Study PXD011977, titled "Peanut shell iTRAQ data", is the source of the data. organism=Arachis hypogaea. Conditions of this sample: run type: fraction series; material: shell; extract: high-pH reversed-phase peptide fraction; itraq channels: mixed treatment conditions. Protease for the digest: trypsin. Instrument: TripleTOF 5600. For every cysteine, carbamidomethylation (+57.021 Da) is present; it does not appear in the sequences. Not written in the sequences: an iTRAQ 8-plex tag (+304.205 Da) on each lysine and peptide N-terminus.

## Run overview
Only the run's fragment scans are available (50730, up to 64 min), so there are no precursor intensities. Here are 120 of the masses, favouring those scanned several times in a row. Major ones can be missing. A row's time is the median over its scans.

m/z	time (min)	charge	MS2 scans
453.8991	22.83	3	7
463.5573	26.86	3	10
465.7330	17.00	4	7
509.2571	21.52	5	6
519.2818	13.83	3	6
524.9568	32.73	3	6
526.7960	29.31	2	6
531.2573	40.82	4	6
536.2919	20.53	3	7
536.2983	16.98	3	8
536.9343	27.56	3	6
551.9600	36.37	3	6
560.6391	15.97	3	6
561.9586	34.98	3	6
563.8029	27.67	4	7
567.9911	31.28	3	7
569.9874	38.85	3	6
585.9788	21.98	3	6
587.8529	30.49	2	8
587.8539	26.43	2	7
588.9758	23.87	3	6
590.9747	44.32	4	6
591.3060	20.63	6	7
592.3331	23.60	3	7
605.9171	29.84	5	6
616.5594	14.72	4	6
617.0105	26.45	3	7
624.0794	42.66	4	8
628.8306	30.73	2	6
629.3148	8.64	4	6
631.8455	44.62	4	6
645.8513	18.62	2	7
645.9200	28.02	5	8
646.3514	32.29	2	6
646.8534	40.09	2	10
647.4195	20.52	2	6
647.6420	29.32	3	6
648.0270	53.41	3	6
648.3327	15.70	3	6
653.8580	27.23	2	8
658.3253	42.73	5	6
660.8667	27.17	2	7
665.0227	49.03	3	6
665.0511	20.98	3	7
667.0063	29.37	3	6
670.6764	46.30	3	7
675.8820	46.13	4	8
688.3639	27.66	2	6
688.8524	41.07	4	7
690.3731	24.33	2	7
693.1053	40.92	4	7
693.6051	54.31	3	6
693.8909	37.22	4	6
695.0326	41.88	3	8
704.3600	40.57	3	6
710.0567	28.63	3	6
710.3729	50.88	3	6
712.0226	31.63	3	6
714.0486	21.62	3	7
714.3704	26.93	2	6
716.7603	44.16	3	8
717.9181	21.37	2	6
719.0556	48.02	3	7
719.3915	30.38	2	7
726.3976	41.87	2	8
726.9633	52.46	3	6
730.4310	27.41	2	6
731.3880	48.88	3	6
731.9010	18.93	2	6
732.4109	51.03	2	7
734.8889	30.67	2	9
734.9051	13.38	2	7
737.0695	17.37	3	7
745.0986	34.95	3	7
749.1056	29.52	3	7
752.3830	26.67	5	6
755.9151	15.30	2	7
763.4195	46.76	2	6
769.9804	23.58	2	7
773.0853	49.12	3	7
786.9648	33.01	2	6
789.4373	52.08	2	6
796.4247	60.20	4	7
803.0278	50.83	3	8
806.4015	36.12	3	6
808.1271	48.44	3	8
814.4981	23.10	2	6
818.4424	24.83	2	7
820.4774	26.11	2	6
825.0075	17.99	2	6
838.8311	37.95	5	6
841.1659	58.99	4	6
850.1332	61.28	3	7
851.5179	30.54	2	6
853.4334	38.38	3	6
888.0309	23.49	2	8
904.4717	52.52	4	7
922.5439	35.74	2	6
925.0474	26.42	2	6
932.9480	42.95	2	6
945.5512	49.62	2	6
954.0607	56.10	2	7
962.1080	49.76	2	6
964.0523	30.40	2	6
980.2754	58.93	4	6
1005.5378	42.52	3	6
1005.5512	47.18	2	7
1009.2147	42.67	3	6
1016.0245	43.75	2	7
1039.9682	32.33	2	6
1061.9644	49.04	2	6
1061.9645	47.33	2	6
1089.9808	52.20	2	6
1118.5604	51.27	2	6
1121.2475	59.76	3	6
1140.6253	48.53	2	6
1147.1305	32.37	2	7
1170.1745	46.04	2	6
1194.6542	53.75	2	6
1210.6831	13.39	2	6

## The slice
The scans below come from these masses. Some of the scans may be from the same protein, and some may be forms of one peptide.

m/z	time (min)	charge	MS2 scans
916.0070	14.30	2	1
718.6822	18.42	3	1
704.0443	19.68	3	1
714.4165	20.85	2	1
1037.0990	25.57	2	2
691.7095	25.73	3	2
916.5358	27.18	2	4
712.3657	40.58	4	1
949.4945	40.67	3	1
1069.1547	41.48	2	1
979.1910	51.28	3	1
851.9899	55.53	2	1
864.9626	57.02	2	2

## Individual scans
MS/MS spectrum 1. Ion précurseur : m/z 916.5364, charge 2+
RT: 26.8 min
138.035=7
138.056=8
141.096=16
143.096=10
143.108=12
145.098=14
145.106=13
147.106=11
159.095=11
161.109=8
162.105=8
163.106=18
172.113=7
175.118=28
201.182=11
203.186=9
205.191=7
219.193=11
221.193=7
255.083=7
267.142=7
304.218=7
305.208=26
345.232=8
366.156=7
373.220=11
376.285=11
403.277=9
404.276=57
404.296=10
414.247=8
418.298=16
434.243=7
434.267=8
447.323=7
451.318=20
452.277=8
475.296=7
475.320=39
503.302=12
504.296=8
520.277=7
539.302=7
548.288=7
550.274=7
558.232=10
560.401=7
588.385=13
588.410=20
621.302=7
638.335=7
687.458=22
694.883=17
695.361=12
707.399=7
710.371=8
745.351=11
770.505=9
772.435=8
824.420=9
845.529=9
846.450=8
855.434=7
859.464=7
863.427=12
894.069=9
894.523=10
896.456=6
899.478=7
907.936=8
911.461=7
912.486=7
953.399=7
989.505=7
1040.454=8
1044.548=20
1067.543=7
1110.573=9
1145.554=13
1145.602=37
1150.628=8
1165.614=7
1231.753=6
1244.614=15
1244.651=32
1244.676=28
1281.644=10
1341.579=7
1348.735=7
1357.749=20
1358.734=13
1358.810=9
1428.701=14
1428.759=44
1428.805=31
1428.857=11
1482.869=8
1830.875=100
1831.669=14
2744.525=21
Interpreted peaks:
- 175.118: y1
- 376.285: a1
- 404.276: b1
- 447.323: a2
- 475.320: b2
- 560.401: a3
- 588.410: b3
- 687.458: b4
- 770.505: b5-H2O
- 772.435: y8
- 845.529: b6
- 859.464: y9
- 912.486: y10-H2O
- 1044.548: y12
- 1145.602: y13
- 1244.651: y14
- 1357.749: y15
- 1358.810: b13
- 1428.759: y16
Potential peptides:
1. VAIVTGGASGIGAEAVR (99%)

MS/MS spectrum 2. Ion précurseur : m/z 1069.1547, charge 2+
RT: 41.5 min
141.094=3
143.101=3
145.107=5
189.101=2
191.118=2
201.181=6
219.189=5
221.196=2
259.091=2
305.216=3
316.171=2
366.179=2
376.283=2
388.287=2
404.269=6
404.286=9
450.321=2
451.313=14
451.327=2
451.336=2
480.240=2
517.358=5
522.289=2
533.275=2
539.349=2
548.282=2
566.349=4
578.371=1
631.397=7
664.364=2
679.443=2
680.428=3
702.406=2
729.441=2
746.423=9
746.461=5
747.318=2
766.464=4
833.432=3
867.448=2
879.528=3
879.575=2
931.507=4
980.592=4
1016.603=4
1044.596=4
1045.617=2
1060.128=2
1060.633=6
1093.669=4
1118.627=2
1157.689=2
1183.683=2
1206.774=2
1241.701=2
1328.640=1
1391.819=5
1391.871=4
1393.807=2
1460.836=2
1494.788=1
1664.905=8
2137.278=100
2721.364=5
Interpreted peaks:
- 376.283: a1
- 404.286: b1
- 451.313: y1
- 517.358: b2
- 566.349: y2
- 631.397: b3
- 679.443: y3
- 746.423: b4
- 766.464: y4
- 879.528: y5
- 931.507: b6
- 980.592: y6
- 1016.603: a7
- 1044.596: b7
- 1060.128: p-H2O^2+
- 1060.633: p-NH3^2+
- 1093.669: y7
- 1157.689: b8
- 1206.774: y8
- 1241.701: b9-NH3
- 1391.819: y10
Potential peptides:
1. VLNN(deam)GQLLTLSLDK (90%)

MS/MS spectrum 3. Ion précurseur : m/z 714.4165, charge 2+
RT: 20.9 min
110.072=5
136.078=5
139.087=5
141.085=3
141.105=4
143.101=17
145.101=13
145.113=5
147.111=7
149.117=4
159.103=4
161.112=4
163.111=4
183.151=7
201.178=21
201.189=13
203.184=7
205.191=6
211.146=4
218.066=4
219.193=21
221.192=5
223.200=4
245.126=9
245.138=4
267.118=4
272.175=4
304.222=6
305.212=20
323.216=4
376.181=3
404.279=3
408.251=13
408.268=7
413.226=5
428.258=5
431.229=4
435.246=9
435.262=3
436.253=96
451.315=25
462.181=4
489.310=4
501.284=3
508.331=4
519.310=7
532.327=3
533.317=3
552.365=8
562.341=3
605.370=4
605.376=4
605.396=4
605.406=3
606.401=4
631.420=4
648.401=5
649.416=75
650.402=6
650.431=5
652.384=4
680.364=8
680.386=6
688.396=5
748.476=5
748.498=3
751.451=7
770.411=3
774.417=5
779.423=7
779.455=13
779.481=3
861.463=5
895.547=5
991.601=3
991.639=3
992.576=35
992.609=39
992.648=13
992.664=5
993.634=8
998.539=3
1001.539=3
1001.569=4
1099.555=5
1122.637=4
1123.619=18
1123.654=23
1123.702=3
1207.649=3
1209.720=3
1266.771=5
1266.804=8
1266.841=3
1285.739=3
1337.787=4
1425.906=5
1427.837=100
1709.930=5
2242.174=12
Interpreted peaks:
- 305.212: tag ion
- 408.251: a1
- 436.253: b1
- 451.315: y1
- 552.365: y2
- 631.420: y3-H2O
- 649.416: y3
- 652.384: a3
- 680.364: b3
- 748.498: y4
- 751.451: a4
- 779.455: b4
- 895.547: y5
- 992.609: y6
Potential peptides:
1. MPFVPTK (99%)

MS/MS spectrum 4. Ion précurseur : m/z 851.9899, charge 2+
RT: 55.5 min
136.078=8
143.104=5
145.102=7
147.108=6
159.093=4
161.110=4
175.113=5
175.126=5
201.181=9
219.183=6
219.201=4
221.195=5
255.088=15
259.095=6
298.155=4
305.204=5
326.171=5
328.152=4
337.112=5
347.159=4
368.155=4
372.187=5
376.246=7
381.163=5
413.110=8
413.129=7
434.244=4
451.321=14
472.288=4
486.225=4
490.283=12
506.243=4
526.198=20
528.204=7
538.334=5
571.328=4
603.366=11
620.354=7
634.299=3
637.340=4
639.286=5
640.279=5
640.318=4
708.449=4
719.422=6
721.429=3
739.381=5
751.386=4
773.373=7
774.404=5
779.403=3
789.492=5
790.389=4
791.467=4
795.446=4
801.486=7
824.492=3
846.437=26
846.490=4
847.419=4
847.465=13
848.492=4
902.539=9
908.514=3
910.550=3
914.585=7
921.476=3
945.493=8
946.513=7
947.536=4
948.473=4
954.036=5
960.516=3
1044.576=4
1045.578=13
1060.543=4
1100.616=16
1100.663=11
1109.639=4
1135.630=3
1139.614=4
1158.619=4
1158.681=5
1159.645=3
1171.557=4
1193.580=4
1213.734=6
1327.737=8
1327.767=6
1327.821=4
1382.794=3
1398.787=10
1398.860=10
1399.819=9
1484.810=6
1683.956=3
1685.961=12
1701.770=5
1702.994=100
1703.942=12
Interpreted peaks:
- 159.093: imm. W
- 376.246: b1
- 472.288: b2-H2O
- 490.283: b2
- 603.366: b3
- 801.486: y7
- 902.539: b5
- 914.585: y8
- 1100.663: y9
- 1213.734: y10
- 1327.767: y11
Potential peptides:
1. ANIWLGTLLLER (90%)

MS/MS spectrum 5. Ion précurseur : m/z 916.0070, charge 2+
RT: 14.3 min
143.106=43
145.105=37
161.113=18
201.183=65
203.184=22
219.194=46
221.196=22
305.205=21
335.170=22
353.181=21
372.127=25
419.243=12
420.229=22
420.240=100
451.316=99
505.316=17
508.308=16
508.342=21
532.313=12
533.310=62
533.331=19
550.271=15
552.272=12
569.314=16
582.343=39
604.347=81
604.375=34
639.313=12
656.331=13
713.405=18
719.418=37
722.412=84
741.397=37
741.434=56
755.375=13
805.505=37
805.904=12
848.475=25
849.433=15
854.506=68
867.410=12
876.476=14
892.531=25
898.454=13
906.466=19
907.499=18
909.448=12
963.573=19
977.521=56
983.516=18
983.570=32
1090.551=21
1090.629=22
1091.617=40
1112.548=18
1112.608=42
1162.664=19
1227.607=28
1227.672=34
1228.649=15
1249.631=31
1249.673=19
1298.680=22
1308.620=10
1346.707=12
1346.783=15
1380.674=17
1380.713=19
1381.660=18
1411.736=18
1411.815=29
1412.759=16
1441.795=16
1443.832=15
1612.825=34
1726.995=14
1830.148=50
Interpreted peaks:
- 420.240: b1
- 451.316: y1
- 533.331: b2
- 719.418: y3
- 741.434: b4
- 848.475: y4
- 854.506: b5
- 907.499: p-NH3^2+
- 977.521: y5
- 1112.608: b7
- 1249.631: b8
- 1298.680: y8
- 1380.674: b9
Potential peptides:
1. DLAHIEEHMK (99%)

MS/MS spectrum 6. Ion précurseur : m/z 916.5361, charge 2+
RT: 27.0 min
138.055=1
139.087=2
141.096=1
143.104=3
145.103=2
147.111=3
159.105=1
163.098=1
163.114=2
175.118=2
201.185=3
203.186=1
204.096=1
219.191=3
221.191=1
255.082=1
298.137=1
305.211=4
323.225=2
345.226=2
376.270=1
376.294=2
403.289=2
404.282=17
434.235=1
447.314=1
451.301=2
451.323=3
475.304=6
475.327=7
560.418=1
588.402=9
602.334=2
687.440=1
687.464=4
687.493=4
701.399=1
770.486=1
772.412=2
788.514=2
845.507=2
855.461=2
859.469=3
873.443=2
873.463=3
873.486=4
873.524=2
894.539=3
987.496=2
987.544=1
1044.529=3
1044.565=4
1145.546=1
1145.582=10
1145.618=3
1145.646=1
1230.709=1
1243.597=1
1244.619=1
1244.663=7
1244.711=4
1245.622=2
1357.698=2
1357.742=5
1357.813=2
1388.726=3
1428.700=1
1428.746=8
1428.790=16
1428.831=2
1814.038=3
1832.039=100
Same precursor as scan 1 and at about the same time. Shared peaks include that scan's b4, y1, y9, y12, y13, y14, y15 and y16.
Interpreted peaks:
- 175.118: y1
- 305.211: tag ion
- 345.226: y3
- 404.282: b1
- 475.327: b2
- 560.418: a3
- 588.402: b3
- 602.334: y6
- 687.464: b4
- 788.514: b5
- 859.469: y9
- 1044.529: y12
- 1145.582: y13
- 1244.663: y14
- 1357.742: y15
- 1428.790: y16
Potential peptides:
1. VAIVTGGASGIGAEAVR (99%)

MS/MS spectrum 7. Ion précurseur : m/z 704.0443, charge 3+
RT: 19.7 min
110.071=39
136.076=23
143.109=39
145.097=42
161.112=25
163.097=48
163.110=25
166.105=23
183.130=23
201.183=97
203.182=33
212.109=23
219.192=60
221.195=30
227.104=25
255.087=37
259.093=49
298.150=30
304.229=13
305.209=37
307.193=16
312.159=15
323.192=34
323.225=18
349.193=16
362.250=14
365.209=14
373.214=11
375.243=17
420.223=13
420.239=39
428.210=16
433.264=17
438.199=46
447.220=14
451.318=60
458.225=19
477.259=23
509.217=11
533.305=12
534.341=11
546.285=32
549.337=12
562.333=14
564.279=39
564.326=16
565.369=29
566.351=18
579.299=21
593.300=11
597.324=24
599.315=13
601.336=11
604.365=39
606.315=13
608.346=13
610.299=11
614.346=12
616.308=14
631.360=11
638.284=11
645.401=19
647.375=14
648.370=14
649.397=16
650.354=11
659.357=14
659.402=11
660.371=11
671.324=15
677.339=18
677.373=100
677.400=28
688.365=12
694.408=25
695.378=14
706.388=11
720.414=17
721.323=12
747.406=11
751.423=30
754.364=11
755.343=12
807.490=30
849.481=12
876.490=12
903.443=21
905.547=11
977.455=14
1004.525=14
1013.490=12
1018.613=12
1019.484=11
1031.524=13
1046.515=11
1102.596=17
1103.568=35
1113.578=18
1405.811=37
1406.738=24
Interpreted peaks:
- 420.239: b1
- 451.318: y1
- 477.259: b2
- 546.285: b3-H2O
- 565.369: y2
- 659.357: b4-H2O
- 677.373: b4
- 694.408: y3
- 807.490: y4
- 1031.524: b8
Potential peptides:
1. DGSIPEAGTAVIENK selected as M+1 (55%)
2. DGSIPEAGTAVIEN(deam)K (10%)

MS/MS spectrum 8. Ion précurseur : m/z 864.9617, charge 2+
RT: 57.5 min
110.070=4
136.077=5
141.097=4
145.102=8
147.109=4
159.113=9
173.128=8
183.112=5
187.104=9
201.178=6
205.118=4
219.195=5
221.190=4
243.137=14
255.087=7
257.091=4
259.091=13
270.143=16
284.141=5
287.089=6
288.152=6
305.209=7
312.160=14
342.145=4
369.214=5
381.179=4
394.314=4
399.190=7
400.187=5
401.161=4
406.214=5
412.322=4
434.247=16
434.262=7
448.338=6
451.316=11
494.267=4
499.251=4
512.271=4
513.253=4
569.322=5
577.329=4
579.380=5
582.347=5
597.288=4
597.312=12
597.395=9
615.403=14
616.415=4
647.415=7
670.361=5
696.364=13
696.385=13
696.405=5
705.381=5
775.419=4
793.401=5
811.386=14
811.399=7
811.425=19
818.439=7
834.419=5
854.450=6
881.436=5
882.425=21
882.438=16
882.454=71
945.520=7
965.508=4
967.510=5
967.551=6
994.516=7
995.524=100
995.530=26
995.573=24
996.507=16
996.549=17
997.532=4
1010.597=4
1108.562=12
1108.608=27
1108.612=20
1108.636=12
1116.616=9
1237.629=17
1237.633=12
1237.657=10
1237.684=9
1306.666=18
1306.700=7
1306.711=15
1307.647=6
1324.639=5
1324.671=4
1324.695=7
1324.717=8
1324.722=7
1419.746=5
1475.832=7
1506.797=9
Interpreted peaks:
- 136.077: imm. Y
- 187.104: y2-H2O
- 205.118: y2
- 305.209: tag ion
- 434.262: b1
- 569.322: a2
- 597.312: b2
- 696.385: b3
- 793.401: b4-H2O
- 811.425: b4
- 854.450: a5
- 882.454: b5
- 995.530: b6
- 1108.612: b7
- 1237.657: b8
- 1306.700: b9-H2O
- 1324.695: b9
- 1419.746: b10-H2O
- 1506.797: b11-H2O
Potential peptides:
1. EYVDALLESISVS (99%)

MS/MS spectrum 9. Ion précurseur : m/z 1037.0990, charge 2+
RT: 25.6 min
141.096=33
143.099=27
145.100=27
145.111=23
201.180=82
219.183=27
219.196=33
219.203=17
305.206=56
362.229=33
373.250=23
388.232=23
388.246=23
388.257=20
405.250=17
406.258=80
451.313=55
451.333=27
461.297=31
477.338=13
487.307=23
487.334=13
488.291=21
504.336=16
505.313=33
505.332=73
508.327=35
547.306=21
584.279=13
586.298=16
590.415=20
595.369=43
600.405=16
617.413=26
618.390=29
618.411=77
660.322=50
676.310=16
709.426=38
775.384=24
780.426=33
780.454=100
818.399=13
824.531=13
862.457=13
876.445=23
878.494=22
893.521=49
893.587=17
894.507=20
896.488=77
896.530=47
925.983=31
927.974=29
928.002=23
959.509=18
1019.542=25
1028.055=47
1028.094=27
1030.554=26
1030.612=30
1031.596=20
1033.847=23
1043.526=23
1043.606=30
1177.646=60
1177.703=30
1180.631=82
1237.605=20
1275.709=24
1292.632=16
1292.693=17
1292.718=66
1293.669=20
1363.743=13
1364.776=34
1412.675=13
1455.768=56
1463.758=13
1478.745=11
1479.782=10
Interpreted peaks:
- 406.258: b1
- 451.313: y1
- 477.338: a2
- 505.332: b2
- 590.415: a3
- 595.369: y3
- 600.405: b3-H2O
- 618.411: b3
- 709.426: y4
- 780.454: y5
- 878.494: b5-H2O
- 893.521: y6
- 896.488: b5
- 1028.094: p-H2O^2+
- 1030.612: y7
- 1177.646: y8
- 1180.631: b7
- 1275.709: b8-H2O
- 1292.693: y9
- 1364.776: b9
- 1455.768: y10
Potential peptides:
1. TVLYDFHIANSGK (99%)

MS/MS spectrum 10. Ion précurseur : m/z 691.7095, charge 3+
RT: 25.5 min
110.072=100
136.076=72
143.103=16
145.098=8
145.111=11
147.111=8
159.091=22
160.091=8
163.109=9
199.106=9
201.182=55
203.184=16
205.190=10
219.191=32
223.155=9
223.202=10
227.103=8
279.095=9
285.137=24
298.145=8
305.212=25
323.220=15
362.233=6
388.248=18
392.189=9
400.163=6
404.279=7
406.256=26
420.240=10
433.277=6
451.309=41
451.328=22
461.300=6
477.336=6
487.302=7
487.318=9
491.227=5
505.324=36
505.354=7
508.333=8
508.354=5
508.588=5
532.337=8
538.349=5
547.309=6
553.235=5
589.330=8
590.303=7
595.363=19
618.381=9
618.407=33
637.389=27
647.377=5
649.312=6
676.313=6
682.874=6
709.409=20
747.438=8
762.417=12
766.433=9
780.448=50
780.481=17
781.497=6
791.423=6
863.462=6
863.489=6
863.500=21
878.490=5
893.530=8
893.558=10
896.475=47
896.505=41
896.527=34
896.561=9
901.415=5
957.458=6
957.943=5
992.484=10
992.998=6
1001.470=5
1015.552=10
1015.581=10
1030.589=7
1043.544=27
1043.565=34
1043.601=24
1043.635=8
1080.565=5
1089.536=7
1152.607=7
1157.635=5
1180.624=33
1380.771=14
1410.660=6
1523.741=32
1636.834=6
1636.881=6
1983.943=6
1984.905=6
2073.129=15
Same neutral mass as scan 9, at another charge and at about the same time. The peaks in common include that scan's b5, b7, y1, y3, y4, y5, y6 and y7.
Interpreted peaks:
- 110.072: imm. H
- 136.076: imm. Y
- 305.212: tag ion
- 406.256: b1
- 451.309: y1
- 477.336: a2
- 487.318: b2-H2O
- 505.324: b2
- 508.333: y2
- 589.330: y8^2+
- 595.363: y3
- 618.407: b3
- 682.874: b9^2+
- 709.409: y4
- 780.448: y5
- 878.490: b5-H2O
- 893.530: y6
- 896.505: b5
- 1030.589: y7
- 1043.565: b6
- 1180.624: b7
- 2073.129: p
Potential peptides:
1. TVLYDFHIANSGK (99%)

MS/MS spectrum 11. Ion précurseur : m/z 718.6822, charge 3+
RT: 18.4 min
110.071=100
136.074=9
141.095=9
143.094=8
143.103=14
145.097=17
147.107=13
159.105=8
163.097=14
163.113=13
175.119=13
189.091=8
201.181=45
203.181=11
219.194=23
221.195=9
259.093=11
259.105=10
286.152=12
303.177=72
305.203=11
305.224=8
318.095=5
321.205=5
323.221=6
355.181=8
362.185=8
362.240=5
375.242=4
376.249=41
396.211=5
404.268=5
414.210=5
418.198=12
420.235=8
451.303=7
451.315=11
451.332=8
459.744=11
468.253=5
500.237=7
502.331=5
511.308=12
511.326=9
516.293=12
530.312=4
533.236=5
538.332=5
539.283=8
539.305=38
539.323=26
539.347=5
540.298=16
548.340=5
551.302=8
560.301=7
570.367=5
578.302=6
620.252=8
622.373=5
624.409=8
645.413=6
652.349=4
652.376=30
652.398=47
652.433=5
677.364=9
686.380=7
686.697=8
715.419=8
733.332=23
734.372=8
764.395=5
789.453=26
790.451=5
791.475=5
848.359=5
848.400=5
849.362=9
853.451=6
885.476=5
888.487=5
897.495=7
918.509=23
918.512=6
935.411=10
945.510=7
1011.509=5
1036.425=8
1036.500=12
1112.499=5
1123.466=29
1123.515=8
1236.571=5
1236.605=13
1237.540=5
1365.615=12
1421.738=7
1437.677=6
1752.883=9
Interpreted peaks:
- 110.071: imm. H
- 136.074: imm. Y
- 175.119: y1
- 286.152: y2-NH3
- 303.177: y2
- 318.095: int SDD
- 376.249: b1
- 414.210: int YIH
- 418.198: y3
- 511.326: a2
- 516.293: b6^2+
- 533.236: y4
- 539.305: b2
- 620.252: y5
- 624.409: a3
- 652.398: b3
- 789.453: b4
- 790.451: b4 M+1
- 848.359: y7
- 918.509: b5
- 935.411: y8
- 1123.466: y10
- 1236.571: y11
- 1365.615: y12
- 1421.738: b10
Potential peptides:
1. AYIHELSTSDISDDQR (99%)

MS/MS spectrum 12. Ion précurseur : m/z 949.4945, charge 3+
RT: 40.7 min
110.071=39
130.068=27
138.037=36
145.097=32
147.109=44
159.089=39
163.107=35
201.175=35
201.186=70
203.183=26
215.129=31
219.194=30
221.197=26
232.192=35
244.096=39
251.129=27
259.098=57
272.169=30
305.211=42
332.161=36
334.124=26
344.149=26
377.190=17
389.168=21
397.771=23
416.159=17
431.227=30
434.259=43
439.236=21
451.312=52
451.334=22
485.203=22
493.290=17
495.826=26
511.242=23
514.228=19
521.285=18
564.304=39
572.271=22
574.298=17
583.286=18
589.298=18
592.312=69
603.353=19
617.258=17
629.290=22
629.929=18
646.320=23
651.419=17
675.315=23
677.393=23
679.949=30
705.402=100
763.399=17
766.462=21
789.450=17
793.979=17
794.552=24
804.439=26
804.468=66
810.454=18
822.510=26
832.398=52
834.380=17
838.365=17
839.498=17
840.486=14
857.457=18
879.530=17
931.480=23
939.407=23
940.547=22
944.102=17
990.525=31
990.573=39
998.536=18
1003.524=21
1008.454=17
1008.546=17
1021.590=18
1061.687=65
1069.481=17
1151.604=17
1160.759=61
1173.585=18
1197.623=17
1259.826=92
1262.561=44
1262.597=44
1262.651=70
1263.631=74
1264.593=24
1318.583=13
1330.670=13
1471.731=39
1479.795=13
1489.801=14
Interpreted peaks:
- 110.071: imm. H
- 305.211: tag ion
- 332.161: int PYA
- 431.227: int PYAV
- 434.259: b1
- 493.290: a2
- 521.285: b2
- 564.304: b7^2+
- 572.271: y5-NH3
- 583.286: y10^2+
- 589.298: y5
- 629.290: y6-NH3
- 646.320: y6
- 705.402: b4
- 804.468: b5
- 832.398: y7
- 931.480: y8
- 990.573: b6
- 1262.597: y11
- 1471.731: b10
Potential peptides:
1. ESALVWHETNIPYAVWGPESTR (99%)

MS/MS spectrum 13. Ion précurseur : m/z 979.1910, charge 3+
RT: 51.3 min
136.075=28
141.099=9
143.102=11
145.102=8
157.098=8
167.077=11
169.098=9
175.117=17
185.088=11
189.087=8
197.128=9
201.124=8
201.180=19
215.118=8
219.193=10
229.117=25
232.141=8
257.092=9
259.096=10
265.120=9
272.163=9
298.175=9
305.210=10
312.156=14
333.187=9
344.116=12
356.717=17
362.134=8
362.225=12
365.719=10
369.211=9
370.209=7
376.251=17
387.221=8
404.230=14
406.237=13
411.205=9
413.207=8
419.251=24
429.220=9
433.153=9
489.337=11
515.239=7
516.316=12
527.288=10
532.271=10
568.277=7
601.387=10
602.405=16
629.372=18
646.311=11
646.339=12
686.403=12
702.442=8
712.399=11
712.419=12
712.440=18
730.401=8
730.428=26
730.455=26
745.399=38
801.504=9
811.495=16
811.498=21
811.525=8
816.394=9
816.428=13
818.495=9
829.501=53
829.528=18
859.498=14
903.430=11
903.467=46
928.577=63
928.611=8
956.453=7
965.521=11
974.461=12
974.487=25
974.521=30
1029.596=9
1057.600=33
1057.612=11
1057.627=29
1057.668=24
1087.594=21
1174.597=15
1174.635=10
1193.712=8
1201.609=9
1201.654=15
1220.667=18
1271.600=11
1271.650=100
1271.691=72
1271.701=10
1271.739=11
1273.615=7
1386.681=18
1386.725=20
Interpreted peaks:
- 136.075: imm. Y
- 175.117: y1
- 232.141: y2
- 298.175: int PSL
- 305.210: tag ion
- 333.187: y3
- 369.211: int GPLT
- 404.230: y4
- 419.251: b2
- 516.316: b3
- 646.339: y6
- 702.442: a5
- 712.440: b5-H2O
- 730.428: b5
- 745.399: y7
- 811.498: b6-H2O
- 816.428: y8
- 829.501: b6
- 903.467: y9
- 928.577: b7
- 974.487: y10
- 1057.612: b8
- 1087.594: y11
- 1174.635: y12
- 1201.609: y23-H2O^2+
- 1220.667: b9
- 1271.650: y13
- 1386.681: y14
Potential peptides:
1. GGPLTVVEYSELDPSLASAVNQATGR (99%)

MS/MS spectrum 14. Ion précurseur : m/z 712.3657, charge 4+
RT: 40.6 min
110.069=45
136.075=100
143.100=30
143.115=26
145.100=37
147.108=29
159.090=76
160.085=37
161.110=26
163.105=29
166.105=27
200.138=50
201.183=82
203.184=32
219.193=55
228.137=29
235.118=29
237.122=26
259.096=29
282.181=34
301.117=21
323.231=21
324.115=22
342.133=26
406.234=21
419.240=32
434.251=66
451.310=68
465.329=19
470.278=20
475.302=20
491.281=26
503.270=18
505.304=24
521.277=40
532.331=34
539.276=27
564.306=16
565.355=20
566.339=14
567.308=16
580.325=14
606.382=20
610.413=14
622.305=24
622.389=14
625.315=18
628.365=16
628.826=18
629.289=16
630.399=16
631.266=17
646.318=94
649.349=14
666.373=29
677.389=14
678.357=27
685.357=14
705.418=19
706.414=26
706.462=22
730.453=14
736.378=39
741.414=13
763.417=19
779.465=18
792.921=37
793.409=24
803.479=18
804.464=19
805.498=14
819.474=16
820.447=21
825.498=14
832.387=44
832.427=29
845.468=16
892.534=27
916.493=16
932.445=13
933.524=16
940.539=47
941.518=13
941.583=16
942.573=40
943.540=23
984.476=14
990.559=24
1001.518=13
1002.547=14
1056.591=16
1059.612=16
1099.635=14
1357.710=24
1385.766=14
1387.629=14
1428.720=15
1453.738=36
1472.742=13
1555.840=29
Same neutral mass as scan 12, at another charge and at about the same time. Recurring here: that scan's b1, b2, b4, b5, b6, b7^2+, y6 and y7.
Interpreted peaks:
- 110.069: imm. H
- 136.075: imm. Y
- 159.090: imm. W
- 434.251: b1
- 503.270: b2-H2O
- 521.277: b2
- 564.306: b7^2+
- 628.826: b8^2+
- 629.289: y6-NH3
- 646.318: y6
- 705.418: b4
- 736.378: b10^2+
- 792.921: b11^2+
- 804.464: b5
- 832.387: y7
- 832.427: b12-H2O^2+
- 984.476: y9-H2O
- 990.559: b6
- 1357.710: b9
- 1453.738: b10-H2O
- 1472.742: y13-NH3
Potential peptides:
1. ESALVWHETNIPYAVWGPESTR (99%)

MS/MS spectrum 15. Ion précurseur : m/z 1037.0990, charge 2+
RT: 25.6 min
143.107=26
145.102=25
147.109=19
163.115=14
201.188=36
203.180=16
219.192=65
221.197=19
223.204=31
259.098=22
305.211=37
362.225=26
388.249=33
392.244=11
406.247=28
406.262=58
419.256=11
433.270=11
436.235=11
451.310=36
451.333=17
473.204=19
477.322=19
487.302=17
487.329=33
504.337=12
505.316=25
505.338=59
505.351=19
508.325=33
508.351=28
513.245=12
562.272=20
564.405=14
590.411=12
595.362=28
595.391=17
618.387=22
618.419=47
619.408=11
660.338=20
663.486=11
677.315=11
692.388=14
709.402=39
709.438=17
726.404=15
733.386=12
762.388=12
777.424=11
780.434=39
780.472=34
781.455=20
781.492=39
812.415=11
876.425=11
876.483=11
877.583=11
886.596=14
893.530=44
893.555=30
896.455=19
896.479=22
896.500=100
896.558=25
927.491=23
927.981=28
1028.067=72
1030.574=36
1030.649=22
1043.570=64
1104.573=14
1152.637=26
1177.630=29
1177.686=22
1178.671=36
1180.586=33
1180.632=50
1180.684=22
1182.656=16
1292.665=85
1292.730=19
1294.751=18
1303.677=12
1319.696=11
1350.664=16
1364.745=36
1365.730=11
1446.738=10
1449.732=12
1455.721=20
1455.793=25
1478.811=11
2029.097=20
Same precursor as scan 9 and at about the same time. Shared peaks include that scan's b2, b3, b5, b7, y1, y3, y6 and y9.
Interpreted peaks:
- 305.211: tag ion
- 406.262: b1
- 451.310: y1
- 505.338: b2
- 513.245: int DFHI
- 590.411: a3
- 595.362: y3
- 618.419: b3
- 692.388: y4-NH3
- 709.402: y4
- 893.530: y6
- 896.500: b5
- 1028.067: p-H2O^2+
- 1043.570: b6
- 1152.637: a7
- 1177.686: y8
- 1180.632: b7
- 1292.665: y9
- 1364.745: b9
- 1478.811: b10
Potential peptides:
1. TVLYDFHIANSGK (99%)

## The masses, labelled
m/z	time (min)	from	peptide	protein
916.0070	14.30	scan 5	DLAHIEEHMK	Aminomethyltransferase (A0A445DJP1)
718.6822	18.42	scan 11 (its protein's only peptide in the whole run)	AYIHELSTSDISDDQR	Selenoprotein O (A0A444XUR1) (rests on one peptide)
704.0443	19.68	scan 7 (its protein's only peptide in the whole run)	DGSIPEAGTAVIENK selected as M+1 (uncertain)	Chalcone-flavonone isomerase family protein (A0A444XU33), if the peptide is right (rests on one peptide)
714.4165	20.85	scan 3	MPFVPTK	Aminomethyltransferase (A0A445DJP1)
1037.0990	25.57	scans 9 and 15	TVLYDFHIANSGK	Aminomethyltransferase (A0A445DJP1)
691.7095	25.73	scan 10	TVLYDFHIANSGK	Aminomethyltransferase (A0A445DJP1)
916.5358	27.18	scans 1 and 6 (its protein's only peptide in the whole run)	VAIVTGGASGIGAEAVR	Short-chain dehydrogenase reductase 3b (A0A444YIY0) (rests on one peptide)
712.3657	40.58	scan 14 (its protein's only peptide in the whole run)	ESALVWHETNIPYAVWGPESTR	Cleft lip and palate transmembrane protein (A0A444XXJ6) (rests on one peptide)
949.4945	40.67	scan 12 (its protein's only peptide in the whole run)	ESALVWHETNIPYAVWGPESTR	Cleft lip and palate transmembrane protein (A0A444XXJ6) (rests on one peptide)
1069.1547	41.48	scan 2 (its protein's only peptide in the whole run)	VLNN(deam)GQLLTLSLDK	Xyloglucan endotransglucosylase/hydrolase (A0A445EP95) (rests on one peptide)
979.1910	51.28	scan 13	GGPLTVVEYSELDPSLASAVNQATGR	UDP-N-acetylglucosamine diphosphorylase (A0A445DM35)
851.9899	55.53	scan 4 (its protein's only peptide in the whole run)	ANIWLGTLLLER	COBW domain-containing protein (A0A6B9VBU7) (rests on one peptide)
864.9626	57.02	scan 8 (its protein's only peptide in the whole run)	EYVDALLESISVS	Thioredoxin X (A0A6B9VFG3) (rests on one peptide)

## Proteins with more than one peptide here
- Scans 3, 5, 9, 10 and 15: 3 peptides of Aminomethyltransferase (Ahy_A04g021200, A0A445DJP1). These scans cover residues 38-50, 154-163 and 396-402 of its 407 residues.